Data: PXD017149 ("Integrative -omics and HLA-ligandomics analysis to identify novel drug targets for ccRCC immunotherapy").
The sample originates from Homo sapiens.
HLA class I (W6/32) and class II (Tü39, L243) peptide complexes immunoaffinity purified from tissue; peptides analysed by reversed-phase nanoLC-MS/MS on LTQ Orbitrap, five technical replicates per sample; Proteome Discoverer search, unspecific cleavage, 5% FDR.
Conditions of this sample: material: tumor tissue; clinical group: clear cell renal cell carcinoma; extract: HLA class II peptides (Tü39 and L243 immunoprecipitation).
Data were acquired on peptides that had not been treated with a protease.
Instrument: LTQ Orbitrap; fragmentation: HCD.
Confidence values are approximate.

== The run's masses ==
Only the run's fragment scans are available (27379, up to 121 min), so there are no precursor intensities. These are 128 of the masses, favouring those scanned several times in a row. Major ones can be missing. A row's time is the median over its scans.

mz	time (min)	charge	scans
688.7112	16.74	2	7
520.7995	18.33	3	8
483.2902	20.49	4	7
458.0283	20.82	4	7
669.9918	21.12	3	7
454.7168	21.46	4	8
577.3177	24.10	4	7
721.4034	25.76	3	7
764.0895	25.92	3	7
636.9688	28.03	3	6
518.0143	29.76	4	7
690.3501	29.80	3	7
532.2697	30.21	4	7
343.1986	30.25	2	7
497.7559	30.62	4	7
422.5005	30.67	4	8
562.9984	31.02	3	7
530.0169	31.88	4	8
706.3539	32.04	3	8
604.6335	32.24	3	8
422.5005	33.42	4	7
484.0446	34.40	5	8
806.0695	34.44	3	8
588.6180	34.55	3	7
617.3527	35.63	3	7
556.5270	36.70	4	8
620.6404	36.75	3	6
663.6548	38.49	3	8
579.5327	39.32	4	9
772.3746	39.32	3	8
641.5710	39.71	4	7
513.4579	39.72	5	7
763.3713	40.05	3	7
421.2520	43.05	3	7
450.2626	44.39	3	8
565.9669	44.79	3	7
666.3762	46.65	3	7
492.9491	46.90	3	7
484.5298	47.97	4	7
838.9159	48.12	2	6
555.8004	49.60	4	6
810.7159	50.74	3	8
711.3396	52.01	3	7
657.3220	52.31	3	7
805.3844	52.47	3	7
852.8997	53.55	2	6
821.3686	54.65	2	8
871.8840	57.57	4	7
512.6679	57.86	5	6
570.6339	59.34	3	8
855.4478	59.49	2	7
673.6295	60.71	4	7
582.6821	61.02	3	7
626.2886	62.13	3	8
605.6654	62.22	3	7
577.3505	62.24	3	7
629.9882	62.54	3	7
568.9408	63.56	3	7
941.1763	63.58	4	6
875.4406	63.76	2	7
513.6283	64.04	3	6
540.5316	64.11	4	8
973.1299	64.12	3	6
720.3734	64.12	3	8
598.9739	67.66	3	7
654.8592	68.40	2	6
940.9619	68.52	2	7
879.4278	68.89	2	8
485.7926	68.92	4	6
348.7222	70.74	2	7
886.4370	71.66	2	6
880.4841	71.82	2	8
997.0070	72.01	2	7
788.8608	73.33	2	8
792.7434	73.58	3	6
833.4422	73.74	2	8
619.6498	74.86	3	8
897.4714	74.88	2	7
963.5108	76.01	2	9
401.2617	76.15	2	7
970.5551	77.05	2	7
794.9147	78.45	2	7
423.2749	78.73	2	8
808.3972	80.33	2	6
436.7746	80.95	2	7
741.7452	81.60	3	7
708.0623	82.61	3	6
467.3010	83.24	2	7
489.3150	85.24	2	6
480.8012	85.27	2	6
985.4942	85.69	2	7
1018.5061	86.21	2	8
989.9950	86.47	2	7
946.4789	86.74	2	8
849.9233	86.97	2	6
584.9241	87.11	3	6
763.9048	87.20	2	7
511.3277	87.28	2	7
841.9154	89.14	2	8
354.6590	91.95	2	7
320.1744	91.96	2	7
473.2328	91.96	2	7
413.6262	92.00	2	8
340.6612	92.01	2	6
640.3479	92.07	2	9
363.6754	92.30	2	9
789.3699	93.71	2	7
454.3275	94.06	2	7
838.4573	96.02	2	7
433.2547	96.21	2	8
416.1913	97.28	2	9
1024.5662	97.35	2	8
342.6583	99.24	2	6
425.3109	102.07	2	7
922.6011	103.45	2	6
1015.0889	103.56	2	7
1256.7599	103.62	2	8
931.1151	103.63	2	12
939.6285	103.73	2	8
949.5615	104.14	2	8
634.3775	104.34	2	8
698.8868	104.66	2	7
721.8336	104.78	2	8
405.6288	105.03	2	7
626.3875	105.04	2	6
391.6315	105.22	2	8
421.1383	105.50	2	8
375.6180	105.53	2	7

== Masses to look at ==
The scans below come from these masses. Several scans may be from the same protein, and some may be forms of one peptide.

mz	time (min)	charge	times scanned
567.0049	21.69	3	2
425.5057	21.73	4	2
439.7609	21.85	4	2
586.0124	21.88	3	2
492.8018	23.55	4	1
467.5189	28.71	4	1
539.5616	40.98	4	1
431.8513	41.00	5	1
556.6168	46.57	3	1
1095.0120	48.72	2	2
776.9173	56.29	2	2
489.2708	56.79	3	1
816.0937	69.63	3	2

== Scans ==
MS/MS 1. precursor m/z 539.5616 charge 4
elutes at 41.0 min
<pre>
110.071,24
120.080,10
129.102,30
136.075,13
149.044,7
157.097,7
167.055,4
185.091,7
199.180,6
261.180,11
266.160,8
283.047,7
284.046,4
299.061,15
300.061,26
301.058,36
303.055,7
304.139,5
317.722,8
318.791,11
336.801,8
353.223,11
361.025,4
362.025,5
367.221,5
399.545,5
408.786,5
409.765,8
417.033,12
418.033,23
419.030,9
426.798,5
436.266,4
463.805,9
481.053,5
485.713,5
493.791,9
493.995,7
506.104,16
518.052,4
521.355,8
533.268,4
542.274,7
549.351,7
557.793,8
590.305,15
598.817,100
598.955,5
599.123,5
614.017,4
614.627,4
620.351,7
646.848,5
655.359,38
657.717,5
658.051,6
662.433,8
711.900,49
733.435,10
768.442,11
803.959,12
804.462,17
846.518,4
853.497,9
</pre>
ID: SPHKVAIIIPFRNRQEHL [90%]
Source protein: Beta-1,4-galactosyltransferase 1 (B4GALT1, P15291)
Fragment ions:
- imm. H, 110.07
- imm. F, 120.08
- a(2), 157.10
- b(2), 185.09
- internal HK, 266.16
- b(3)-H2O, 304.14
- b(7)++, 367.22
- y(9)+++, 399.55
- internal HKVA, 436.27
- y(9)-NH3++, 590.31
- y(9)++, 598.82
- b(6), 620.35
- y(10)-NH3++, 646.85
- y(10)++, 655.36
- y(16)+++, 657.72
- y(16)+++ iso1, 658.05
- y(11)++, 711.90
- b(7), 733.44
- y(12)++, 768.44
- y(13)++, 803.96
- y(13)++ iso1, 804.46
- b(8), 846.52
- y(14)++, 853.50

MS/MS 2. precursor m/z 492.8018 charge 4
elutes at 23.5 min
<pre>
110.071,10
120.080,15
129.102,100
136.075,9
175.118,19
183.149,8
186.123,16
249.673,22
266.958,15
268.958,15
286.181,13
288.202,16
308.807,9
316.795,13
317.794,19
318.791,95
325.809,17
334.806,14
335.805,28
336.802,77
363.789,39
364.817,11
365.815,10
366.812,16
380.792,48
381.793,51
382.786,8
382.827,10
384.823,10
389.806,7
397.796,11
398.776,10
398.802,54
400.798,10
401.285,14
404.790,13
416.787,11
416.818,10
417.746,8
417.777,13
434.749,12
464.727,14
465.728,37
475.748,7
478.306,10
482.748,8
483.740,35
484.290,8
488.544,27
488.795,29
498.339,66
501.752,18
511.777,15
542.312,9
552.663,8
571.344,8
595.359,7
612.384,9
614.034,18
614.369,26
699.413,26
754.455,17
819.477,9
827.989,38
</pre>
ID: KGKFAIRPDKKSNPIIR [99%]
Source protein: NADH-cytochrome b5 reductase 3 (CYB5R3, P00387)
Fragment ions:
- imm. F, 120.08
- y(1), 175.12
- b(2), 186.12
- y(4)++, 249.67
- y(2), 288.20
- y(3), 401.29
- y(8)++, 478.31
- parent-NH3++++, 488.54
- parent-NH3++++ iso1, 488.80
- y(4), 498.34
- b(10)++, 571.34
- y(5)-NH3, 595.36
- y(5), 612.38
- y(16)+++, 614.03
- y(16)+++ iso1, 614.37
- y(6), 699.41
- y(13)++, 754.46
- y(14)-NH3++, 819.48
- y(14)++, 827.99

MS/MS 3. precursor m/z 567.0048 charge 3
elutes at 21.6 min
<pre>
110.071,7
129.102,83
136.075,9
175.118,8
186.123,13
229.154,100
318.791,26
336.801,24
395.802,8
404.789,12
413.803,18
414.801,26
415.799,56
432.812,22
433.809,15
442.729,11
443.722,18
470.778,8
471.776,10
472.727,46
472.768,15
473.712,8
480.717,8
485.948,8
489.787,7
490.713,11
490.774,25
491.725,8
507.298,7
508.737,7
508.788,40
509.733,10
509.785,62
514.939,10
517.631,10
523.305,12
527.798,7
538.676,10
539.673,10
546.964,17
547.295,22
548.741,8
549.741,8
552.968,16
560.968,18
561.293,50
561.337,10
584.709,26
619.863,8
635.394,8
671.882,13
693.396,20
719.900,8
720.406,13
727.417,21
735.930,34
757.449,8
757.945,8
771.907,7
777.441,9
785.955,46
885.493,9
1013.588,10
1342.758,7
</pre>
Relative to scan 2, this peptide measures about 269.19 Da lighter. Shared peaks include scan 2's b(2). Moved by the same mass, divided by the ion's charge: scan 2's y(4) to 229.15 (y(2) here), y(13)++ to 619.86 (y(11)++ here), y(14)++ to 693.40 (y(12)++ here).
ID: KGKFAIRPDKKSNPI [99%]
Source protein: NADH-cytochrome b5 reductase 3 (CYB5R3, P00387)
Fragment ions:
- b(2), 186.12
- y(2), 229.15
- b(9)++, 507.30
- y(9)++, 527.80
- y(11)++, 619.86
- b(11)++, 635.39
- y(12)++, 693.40
- b(13)-NH3++, 727.42
- b(13)++, 735.93
- y(13)++, 757.45
- y(13)++ iso1, 757.95
- y(14)-NH3++, 777.44
- y(14)++, 785.96
- b(9), 1013.59

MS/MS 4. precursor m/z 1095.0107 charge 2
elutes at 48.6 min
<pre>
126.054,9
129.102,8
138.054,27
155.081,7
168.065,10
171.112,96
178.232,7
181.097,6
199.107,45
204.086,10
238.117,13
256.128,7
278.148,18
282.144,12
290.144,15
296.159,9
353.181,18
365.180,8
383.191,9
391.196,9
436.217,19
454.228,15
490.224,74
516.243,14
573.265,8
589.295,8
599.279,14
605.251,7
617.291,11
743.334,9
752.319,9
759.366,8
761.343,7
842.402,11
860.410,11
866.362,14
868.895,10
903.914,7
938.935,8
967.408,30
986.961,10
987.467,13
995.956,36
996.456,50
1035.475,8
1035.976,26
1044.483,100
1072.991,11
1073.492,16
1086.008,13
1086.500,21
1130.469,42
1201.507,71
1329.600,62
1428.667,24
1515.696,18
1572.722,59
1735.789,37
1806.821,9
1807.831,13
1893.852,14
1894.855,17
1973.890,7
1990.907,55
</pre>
ID: TPPSAYGSVKAYTNFDAERD [99%]
Source protein: Annexin A2 (ANXA2, P07355) (or a close relative)
Fragment ions:
- a(2), 171.11
- b(2)-H2O, 181.10
- b(2), 199.11
- internal PSA-H2O, 238.12
- internal PSA, 256.13
- b(3)-H2O, 278.15
- internal PPS, 282.14
- y(2), 290.14
- b(3), 296.16
- internal PPSA, 353.18
- b(4)-H2O, 365.18
- b(4), 383.19
- b(5)-H2O, 436.22
- b(5), 454.23
- y(4), 490.22
- internal PPSAY, 516.24
- internal PPSAYG, 573.27
- a(6), 589.30
- b(6)-H2O, 599.28
- y(5), 605.25
- b(6), 617.29
- b(8)-H2O, 743.33
- y(6), 752.32
- b(8), 761.34
- b(9)-H2O, 842.40
- b(9), 860.41
- y(7), 866.36
- y(16)++, 903.91
- y(8), 967.41
- y(18)-H2O++, 986.96
- y(18)-H2O++ iso1, 987.47
- y(18)++, 995.96
- y(18)++ iso1, 996.46
- y(19)-H2O++, 1035.48
- y(19)-NH3++, 1035.98
- y(19)++, 1044.48
- parent-H2O++, 1086.01
- parent-NH3++, 1086.50
- y(9), 1130.47
- y(10), 1201.51
- y(11), 1329.60
- y(12), 1428.67
- y(13), 1515.70
- y(14), 1572.72
- y(15), 1735.79
- y(16), 1806.82
- y(16) iso1, 1807.83
- y(17), 1893.85
- y(17) iso1, 1894.86
- y(18)-NH3, 1973.89
- y(18), 1990.91

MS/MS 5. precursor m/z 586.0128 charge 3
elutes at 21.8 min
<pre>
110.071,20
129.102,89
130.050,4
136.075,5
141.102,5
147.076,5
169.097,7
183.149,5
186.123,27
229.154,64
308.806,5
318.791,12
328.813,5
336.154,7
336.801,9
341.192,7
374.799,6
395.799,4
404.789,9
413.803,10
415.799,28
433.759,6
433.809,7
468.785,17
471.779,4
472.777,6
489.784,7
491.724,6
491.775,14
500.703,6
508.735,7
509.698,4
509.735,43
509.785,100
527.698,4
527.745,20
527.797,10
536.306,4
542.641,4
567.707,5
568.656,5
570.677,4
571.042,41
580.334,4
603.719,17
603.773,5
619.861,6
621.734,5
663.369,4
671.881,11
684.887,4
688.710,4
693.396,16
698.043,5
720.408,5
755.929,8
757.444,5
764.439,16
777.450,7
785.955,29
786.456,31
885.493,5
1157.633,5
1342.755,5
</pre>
Compared with scan 3, the neutral mass is about 57.02 Da heavier. The peaks in common include scan 3's y(2), y(9)++, y(11)++, y(12)++, y(13)++ and y(14)++. Moved by the same mass, divided by the ion's charge: scan 3's b(13)++ to 764.44 (b(14)++ here).
ID: GKGKFAIRPDKKSNPI [90%]
Source protein: NADH-cytochrome b5 reductase 3 (CYB5R3, P00387)
Fragment ions:
- b(2)-NH3, 169.10
- b(2), 186.12
- y(2), 229.15
- y(9)++, 527.80
- parent-NH3+++, 580.33
- y(11)++, 619.86
- y(12)-NH3++, 684.89
- y(12)++, 693.40
- b(14)-NH3++, 755.93
- y(13)++, 757.44
- b(14)++, 764.44
- y(14)++, 785.96
- y(14)++ iso1, 786.46

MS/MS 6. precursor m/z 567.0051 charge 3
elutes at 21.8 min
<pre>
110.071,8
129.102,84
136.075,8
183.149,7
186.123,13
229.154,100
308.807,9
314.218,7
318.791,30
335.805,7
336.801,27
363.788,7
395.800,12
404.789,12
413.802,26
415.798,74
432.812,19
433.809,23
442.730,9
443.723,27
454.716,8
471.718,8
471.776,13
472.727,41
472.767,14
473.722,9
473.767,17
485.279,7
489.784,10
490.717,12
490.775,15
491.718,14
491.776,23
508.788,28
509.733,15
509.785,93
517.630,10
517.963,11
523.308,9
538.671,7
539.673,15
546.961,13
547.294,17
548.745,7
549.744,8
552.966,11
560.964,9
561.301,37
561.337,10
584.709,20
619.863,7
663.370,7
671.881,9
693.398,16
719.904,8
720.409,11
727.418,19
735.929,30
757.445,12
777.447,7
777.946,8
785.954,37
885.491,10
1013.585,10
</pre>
The same precursor as scan 3 and at about the same time. The peaks in common include scan 3's b(2), b(9), b(13)++, y(2), y(11)++, y(12)++, y(13)++ and y(14)++.
ID: KGKFAIRPDKKSNPI [90%]
Source protein: NADH-cytochrome b5 reductase 3 (CYB5R3, P00387)
Fragment ions:
- b(2), 186.12
- y(2), 229.15
- b(3), 314.22
- y(11)++, 619.86
- y(12)++, 693.40
- b(13)-NH3++, 727.42
- b(13)++, 735.93
- y(13)++, 757.45
- y(14)-NH3++, 777.45
- y(14)-NH3++ iso1, 777.95
- y(14)++, 785.95
- b(9), 1013.59

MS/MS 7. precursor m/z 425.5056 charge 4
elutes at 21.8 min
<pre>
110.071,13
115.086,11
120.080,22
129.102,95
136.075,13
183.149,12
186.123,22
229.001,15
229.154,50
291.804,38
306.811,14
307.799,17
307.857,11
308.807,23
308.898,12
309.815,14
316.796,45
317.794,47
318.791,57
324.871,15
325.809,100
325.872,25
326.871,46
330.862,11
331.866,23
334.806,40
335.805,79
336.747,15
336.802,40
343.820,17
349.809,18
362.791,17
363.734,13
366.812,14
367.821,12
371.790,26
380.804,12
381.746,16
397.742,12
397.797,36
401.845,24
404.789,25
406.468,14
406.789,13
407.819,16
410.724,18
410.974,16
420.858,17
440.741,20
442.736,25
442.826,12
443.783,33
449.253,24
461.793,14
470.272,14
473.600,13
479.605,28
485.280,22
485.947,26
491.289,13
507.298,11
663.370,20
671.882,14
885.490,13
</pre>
Same neutral mass as scan 3, in a different charge state and at about the same time. Shared peaks include that scan's b(2), b(9)++ and y(2).
ID: KGKFAIRPDKKSNPI [60%]; alternatively something unlisted [40%]
Source protein: NADH-cytochrome b5 reductase 3 (CYB5R3, P00387), if the peptide is right
Fragment ions:
- imm. F, 120.08
- b(2), 186.12
- y(2), 229.15
- y(8)-H2O++, 440.74
- b(9)++, 507.30

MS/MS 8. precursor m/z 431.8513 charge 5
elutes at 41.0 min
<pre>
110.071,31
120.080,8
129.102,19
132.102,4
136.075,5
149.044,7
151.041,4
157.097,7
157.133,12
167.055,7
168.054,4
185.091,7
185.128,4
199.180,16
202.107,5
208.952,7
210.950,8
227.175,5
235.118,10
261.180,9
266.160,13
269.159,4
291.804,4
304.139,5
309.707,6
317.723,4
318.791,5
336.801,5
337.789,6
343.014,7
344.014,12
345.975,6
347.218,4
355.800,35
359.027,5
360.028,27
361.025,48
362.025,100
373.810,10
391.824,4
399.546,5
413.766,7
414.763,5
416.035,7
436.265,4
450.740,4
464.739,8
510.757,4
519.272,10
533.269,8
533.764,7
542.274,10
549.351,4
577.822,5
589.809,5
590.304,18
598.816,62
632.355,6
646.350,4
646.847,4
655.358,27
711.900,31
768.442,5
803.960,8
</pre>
Same neutral mass as scan 1, at another charge and at about the same time. Recurring here: scan 1's b(2), y(9)++, y(9)+++, y(10)++, y(11)++, y(12)++ and y(13)++.
ID: SPHKVAIIIPFRNRQEHL [90%]
Source protein: Beta-1,4-galactosyltransferase 1 (B4GALT1, P15291)
Fragment ions:
- imm. H, 110.07
- imm. F, 120.08
- y(1), 132.10
- a(2), 157.10
- b(2), 185.09
- y(2), 269.16
- b(3)-H2O, 304.14
- y(9)+++, 399.55
- internal HKVA, 436.27
- y(9)-H2O++, 589.81
- y(9)-NH3++, 590.30
- y(9)++, 598.82
- y(10)-H2O++, 646.35
- y(10)-NH3++, 646.85
- y(10)++, 655.36
- y(11)++, 711.90
- y(12)++, 768.44
- y(13)++, 803.96

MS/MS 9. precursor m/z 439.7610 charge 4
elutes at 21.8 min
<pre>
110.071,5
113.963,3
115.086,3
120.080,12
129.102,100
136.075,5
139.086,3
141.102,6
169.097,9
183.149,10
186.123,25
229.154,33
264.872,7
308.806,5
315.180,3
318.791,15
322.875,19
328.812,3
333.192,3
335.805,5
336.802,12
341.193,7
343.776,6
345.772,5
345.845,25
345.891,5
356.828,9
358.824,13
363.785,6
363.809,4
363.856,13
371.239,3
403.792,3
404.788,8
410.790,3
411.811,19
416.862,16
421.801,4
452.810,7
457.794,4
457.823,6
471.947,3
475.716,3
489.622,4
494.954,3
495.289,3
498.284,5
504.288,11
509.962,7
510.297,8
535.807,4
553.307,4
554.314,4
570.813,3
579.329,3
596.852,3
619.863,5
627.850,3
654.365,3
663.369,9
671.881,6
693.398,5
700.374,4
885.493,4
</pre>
The same neutral mass as scan 5, in a different charge state and at about the same time. The peaks in common include that scan's b(2), y(2), y(11)++ and y(12)++.
ID: GKGKFAIRPDKKSNPI [90%]
Source protein: NADH-cytochrome b5 reductase 3 (CYB5R3, P00387)
Fragment ions:
- imm. F, 120.08
- b(2)-NH3, 169.10
- b(2), 186.12
- y(2), 229.15
- b(4), 371.24
- b(13)+++, 471.95
- b(14)+++, 509.96
- b(14)+++ iso1, 510.30
- b(10)++, 535.81
- y(11)++, 619.86
- y(12)++, 693.40

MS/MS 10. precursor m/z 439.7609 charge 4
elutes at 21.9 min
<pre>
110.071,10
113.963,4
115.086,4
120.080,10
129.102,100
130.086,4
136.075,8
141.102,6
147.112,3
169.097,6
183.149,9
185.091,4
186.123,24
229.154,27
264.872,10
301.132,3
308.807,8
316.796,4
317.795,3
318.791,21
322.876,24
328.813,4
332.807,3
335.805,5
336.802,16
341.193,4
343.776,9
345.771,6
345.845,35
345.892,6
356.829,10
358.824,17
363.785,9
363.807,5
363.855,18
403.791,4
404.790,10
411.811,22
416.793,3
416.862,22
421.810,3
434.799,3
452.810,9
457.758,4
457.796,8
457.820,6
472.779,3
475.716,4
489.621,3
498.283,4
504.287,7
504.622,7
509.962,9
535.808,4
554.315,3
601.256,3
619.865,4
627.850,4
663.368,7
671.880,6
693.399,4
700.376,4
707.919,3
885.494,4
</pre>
Same precursor as scan 9 and at about the same time. Recurring here: that scan's b(2), b(10)++, b(14)+++, y(2), y(11)++ and y(12)++.
ID: GKGKFAIRPDKKSNPI [90%]
Source protein: NADH-cytochrome b5 reductase 3 (CYB5R3, P00387)
Fragment ions:
- imm. F, 120.08
- b(2)-NH3, 169.10
- b(2), 186.12
- y(2), 229.15
- b(14)+++, 509.96
- b(10)++, 535.81
- y(11)++, 619.87
- y(12)++, 693.40

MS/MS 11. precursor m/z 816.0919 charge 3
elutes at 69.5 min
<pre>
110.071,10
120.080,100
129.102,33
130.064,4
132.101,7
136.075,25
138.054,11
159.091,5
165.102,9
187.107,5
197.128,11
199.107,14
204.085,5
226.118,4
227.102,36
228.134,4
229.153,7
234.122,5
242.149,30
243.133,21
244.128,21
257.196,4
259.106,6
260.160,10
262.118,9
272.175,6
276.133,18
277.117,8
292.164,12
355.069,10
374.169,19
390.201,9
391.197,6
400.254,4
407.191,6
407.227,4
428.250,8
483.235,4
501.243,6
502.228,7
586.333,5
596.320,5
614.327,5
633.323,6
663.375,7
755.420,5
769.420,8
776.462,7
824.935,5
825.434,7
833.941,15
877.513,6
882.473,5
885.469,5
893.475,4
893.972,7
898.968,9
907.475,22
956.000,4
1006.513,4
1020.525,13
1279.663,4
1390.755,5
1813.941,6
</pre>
ID: SGVYKKLTGKDVNFEFPEFQL [99%]
Source protein: Small ribosomal subunit protein eS7 (RPS7, P62081)
Fragment ions:
- imm. F, 120.08
- y(1), 132.10
- imm. Y, 136.08
- internal PE-CO, 199.11
- b(3)-H2O, 226.12
- internal PE, 227.10
- internal NF-CO, 234.12
- y(2)-H2O, 242.15
- y(2)-NH3, 243.13
- b(3), 244.13
- internal KK, 257.20
- internal FE-H2O, 259.11
- y(2), 260.16
- internal NF, 262.12
- internal FQ, 276.13
- internal FE, 277.12
- internal YK, 292.16
- internal EFP, 374.17
- y(3)-NH3, 390.20
- internal KLTG, 400.25
- b(4), 407.19
- y(3), 407.23
- internal PEFQ, 502.23
- y(5), 633.32
- b(6), 663.38
- b(14)++, 769.42
- b(7), 776.46
- b(15)-H2O++, 824.94
- b(15)-NH3++, 825.43
- b(15)++, 833.94
- b(8), 877.51
- b(16)-NH3++, 898.97
- b(16)++, 907.48
- b(17)++, 956.00
- b(18)++, 1020.53
- b(13), 1390.76
- b(16), 1813.94

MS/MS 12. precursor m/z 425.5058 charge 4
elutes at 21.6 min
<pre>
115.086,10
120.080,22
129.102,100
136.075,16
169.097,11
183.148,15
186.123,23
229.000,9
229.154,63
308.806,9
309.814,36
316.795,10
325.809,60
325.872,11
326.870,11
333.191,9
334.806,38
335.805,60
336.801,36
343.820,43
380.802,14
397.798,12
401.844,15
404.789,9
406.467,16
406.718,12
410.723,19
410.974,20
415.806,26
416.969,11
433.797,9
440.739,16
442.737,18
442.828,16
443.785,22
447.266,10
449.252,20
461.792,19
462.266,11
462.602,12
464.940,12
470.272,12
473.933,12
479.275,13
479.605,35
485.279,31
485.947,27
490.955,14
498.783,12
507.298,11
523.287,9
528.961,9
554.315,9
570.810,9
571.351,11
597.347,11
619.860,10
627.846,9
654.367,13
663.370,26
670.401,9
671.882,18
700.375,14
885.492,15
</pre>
Same neutral mass as scan 6, in a different charge state and at about the same time. Shared peaks include scan 6's b(2), y(2) and y(11)++.
ID: KGKFAIRPDKKSNPI [90%]
Source protein: NADH-cytochrome b5 reductase 3 (CYB5R3, P00387)
Fragment ions:
- imm. F, 120.08
- b(2)-NH3, 169.10
- b(2), 186.12
- y(2), 229.15
- y(8)-H2O++, 440.74
- y(12)+++, 462.60
- b(13)+++, 490.96
- b(9)-NH3++, 498.78
- b(9)++, 507.30
- b(10)++, 571.35
- y(11)++, 619.86
- b(12)-NH3++, 670.40

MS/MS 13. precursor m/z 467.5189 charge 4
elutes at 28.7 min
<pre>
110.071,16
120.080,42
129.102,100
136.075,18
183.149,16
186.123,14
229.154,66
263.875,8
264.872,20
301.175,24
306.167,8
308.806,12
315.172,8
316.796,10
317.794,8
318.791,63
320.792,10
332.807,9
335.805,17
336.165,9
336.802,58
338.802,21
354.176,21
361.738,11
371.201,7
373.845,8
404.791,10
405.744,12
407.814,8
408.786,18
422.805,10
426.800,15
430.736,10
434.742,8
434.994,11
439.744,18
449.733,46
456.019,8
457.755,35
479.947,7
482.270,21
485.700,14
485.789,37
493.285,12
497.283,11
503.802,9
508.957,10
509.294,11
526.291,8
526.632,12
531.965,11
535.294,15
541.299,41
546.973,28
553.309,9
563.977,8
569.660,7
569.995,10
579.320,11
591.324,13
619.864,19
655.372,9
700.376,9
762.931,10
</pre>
Relative to scan 9, the neutral mass is about 111.03 Da heavier. The peaks in common include scan 9's y(2) and y(11)++. Moved by the same mass, divided by the ion's charge: that scan's b(4) to 482.27 (b(5) here), b(10)++ to 591.32 (b(11)++ here), b(13)+++ to 508.96 (b(14)+++ here), b(14)+++ to 546.97 (b(15)+++ here).
ID: [Gln->pyro-Glu]-QGKGKFAIRPDKKSNPI [99%]
Source protein: NADH-cytochrome b5 reductase 3 (CYB5R3, P00387)
Fragment ions:
- imm. F, 120.08
- y(2), 229.15
- b(6)-H2O++, 306.17
- b(6)++, 315.17
- b(4)-H2O, 336.17
- b(4), 354.18
- b(13)+++, 479.95
- b(5), 482.27
- internal RPDK, 497.28
- b(14)+++, 508.96
- b(14)+++ iso1, 509.29
- y(5)-NH3, 541.30
- b(15)+++, 546.97
- b(16)+++, 579.32
- b(11)++, 591.32
- y(11)++, 619.86
- b(12)++, 655.37
- b(7), 700.38
- b(14)++, 762.93

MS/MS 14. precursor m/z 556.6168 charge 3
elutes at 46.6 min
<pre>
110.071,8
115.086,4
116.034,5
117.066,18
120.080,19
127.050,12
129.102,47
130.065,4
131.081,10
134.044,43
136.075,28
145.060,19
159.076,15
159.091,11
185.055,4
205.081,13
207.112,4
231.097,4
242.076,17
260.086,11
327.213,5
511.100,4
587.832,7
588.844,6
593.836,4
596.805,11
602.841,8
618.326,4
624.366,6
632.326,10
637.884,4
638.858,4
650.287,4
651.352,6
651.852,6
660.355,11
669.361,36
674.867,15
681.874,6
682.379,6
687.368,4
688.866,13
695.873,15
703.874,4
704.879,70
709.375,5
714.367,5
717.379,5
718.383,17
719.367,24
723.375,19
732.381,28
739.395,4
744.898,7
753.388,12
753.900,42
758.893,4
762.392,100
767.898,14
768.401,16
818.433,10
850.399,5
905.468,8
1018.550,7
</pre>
ID: GSDAYRLSVSRALSAD [99%]
Source protein: Prostaglandin F2 receptor negative regulator (PTGFRN, Q9P2B2)
Fragment ions:
- y(1)-H2O, 116.03
- a(2), 117.07
- b(2)-H2O, 127.05
- internal SA-CO, 131.08
- y(1), 134.04
- imm. Y, 136.08
- b(2), 145.06
- internal SA, 159.08
- y(2), 205.08
- b(3)-H2O, 242.08
- b(3), 260.09
- y(11)++, 587.83
- b(11)++, 596.81
- b(6), 650.29
- y(12)-H2O++, 660.36
- y(12)++, 669.36
- b(13)++, 688.87
- y(13)-H2O++, 695.87
- y(13)++, 704.88
- y(7), 719.37
- b(14)-H2O++, 723.38
- b(14)++, 732.38
- y(14)-H2O++, 753.39
- b(15)-H2O++, 758.89
- y(14)++, 762.39
- b(15)++, 767.90
- b(15)++ iso1, 768.40
- y(8), 818.43
- b(8), 850.40
- y(9), 905.47
- y(10), 1018.55

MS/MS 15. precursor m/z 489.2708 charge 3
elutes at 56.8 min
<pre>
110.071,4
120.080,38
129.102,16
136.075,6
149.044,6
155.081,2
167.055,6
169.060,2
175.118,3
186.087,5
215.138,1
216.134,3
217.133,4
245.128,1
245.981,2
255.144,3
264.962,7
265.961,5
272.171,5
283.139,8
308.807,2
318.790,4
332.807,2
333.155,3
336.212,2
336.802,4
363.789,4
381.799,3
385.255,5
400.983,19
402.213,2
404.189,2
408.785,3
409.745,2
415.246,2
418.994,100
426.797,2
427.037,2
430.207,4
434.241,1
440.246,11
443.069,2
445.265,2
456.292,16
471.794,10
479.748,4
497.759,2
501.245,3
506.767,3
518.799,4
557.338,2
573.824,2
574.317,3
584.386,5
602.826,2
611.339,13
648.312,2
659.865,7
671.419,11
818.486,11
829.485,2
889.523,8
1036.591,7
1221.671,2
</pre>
ID: FPGQFAFSKALPR [99%]
Source protein: Retinoic acid receptor responder protein 2 (RARRES2, Q99969)
Fragment ions:
- imm. F, 120.08
- y(1), 175.12
- a(2), 217.13
- b(2), 245.13
- y(2)-NH3, 255.14
- y(2), 272.17
- internal PGQ, 283.14
- internal GQF, 333.16
- y(6)++, 336.21
- y(3), 385.26
- a(4), 402.21
- internal GQFA, 404.19
- y(7)++, 409.75
- b(4), 430.21
- internal AFSK, 434.24
- y(12)+++, 440.25
- y(8)++, 445.27
- y(4), 456.29
- internal PGQFA, 501.25
- y(9)++, 518.80
- y(10)-H2O++, 573.82
- y(10)-NH3++, 574.32
- y(5), 584.39
- y(11)-NH3++, 602.83
- y(11)++, 611.34
- b(6), 648.31
- y(12)++, 659.87
- y(6), 671.42
- y(7), 818.49
- y(8), 889.52
- y(9), 1036.59
- y(11), 1221.67

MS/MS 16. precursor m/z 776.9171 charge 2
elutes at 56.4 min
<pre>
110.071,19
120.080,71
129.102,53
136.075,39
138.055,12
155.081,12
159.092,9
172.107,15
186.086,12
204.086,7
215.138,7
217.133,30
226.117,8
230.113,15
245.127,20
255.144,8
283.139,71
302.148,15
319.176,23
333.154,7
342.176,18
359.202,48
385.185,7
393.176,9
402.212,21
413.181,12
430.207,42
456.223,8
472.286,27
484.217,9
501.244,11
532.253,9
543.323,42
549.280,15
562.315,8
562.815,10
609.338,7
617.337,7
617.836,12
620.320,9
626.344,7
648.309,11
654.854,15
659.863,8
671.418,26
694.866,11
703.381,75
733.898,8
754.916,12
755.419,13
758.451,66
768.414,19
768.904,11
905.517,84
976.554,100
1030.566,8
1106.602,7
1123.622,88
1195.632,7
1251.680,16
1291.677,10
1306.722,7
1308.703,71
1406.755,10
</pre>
Against scan 15, the neutral mass is about 87.03 Da heavier. The peaks in common include that scan's b(2), b(4) and b(6). Shifted by that mass: that scan's y(2) to 359.20 (y(3) here), y(3) to 472.29 (y(4) here), y(4) to 543.32 (y(5) here), y(5) to 671.42 (y(6) here), y(6) to 758.45 (y(7) here).
ID: FPGQFAFSKALPRS [99%]
Source protein: Retinoic acid receptor responder protein 2 (RARRES2, Q99969)
Fragment ions:
- imm. F, 120.08
- internal PG, 155.08
- internal GQ, 186.09
- a(2), 217.13
- b(2), 245.13
- internal PGQ, 283.14
- b(3), 302.15
- internal GQF, 333.15
- y(3)-NH3, 342.18
- y(3), 359.20
- a(4), 402.21
- b(4)-NH3, 413.18
- b(4), 430.21
- y(4), 472.29
- internal PGQFA, 501.24
- y(5), 543.32
- y(10)++, 562.32
- y(10)++ iso1, 562.82
- y(11)-H2O++, 617.34
- y(11)-NH3++, 617.84
- a(6), 620.32
- y(11)++, 626.34
- b(6), 648.31
- y(12)++, 654.85
- y(6), 671.42
- y(13)-NH3++, 694.87
- y(13)++, 703.38
- y(7), 758.45
- y(8), 905.52
- y(9), 976.55
- y(10)-NH3, 1106.60
- y(10), 1123.62
- y(11), 1251.68
- b(12), 1291.68
- y(12), 1308.70

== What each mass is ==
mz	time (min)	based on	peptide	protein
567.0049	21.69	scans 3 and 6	KGKFAIRPDKKSNPI	CYB5R3
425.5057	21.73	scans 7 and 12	KGKFAIRPDKKSNPI	CYB5R3
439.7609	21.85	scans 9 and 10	GKGKFAIRPDKKSNPI	CYB5R3
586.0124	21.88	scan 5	GKGKFAIRPDKKSNPI	CYB5R3
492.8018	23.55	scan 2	KGKFAIRPDKKSNPIIR	CYB5R3
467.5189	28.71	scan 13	[Gln->pyro-Glu]-QGKGKFAIRPDKKSNPI	CYB5R3
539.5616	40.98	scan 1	SPHKVAIIIPFRNRQEHL	B4GALT1
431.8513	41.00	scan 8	SPHKVAIIIPFRNRQEHL	B4GALT1
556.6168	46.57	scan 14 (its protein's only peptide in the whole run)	GSDAYRLSVSRALSAD	PTGFRN (rests on one peptide)
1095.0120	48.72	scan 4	TPPSAYGSVKAYTNFDAERD	ANXA2 (or a close relative)
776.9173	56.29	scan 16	FPGQFAFSKALPRS	RARRES2
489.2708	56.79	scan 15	FPGQFAFSKALPR	RARRES2
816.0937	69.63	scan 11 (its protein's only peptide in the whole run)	SGVYKKLTGKDVNFEFPEFQL	RPS7 (rests on one peptide)

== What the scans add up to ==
- Scans 2, 3, 5, 6, 9, 10, 12 and 13: 4 peptides of NADH-cytochrome b5 reductase 3 (CYB5R3, P00387). These scans cover residues 152-170 of its 301 residues. Scan 7 may belong here too.
- Scans 15 and 16: 2 peptides of Retinoic acid receptor responder protein 2 (RARRES2, Q99969). These scans cover residues 150-163 of its 163 residues.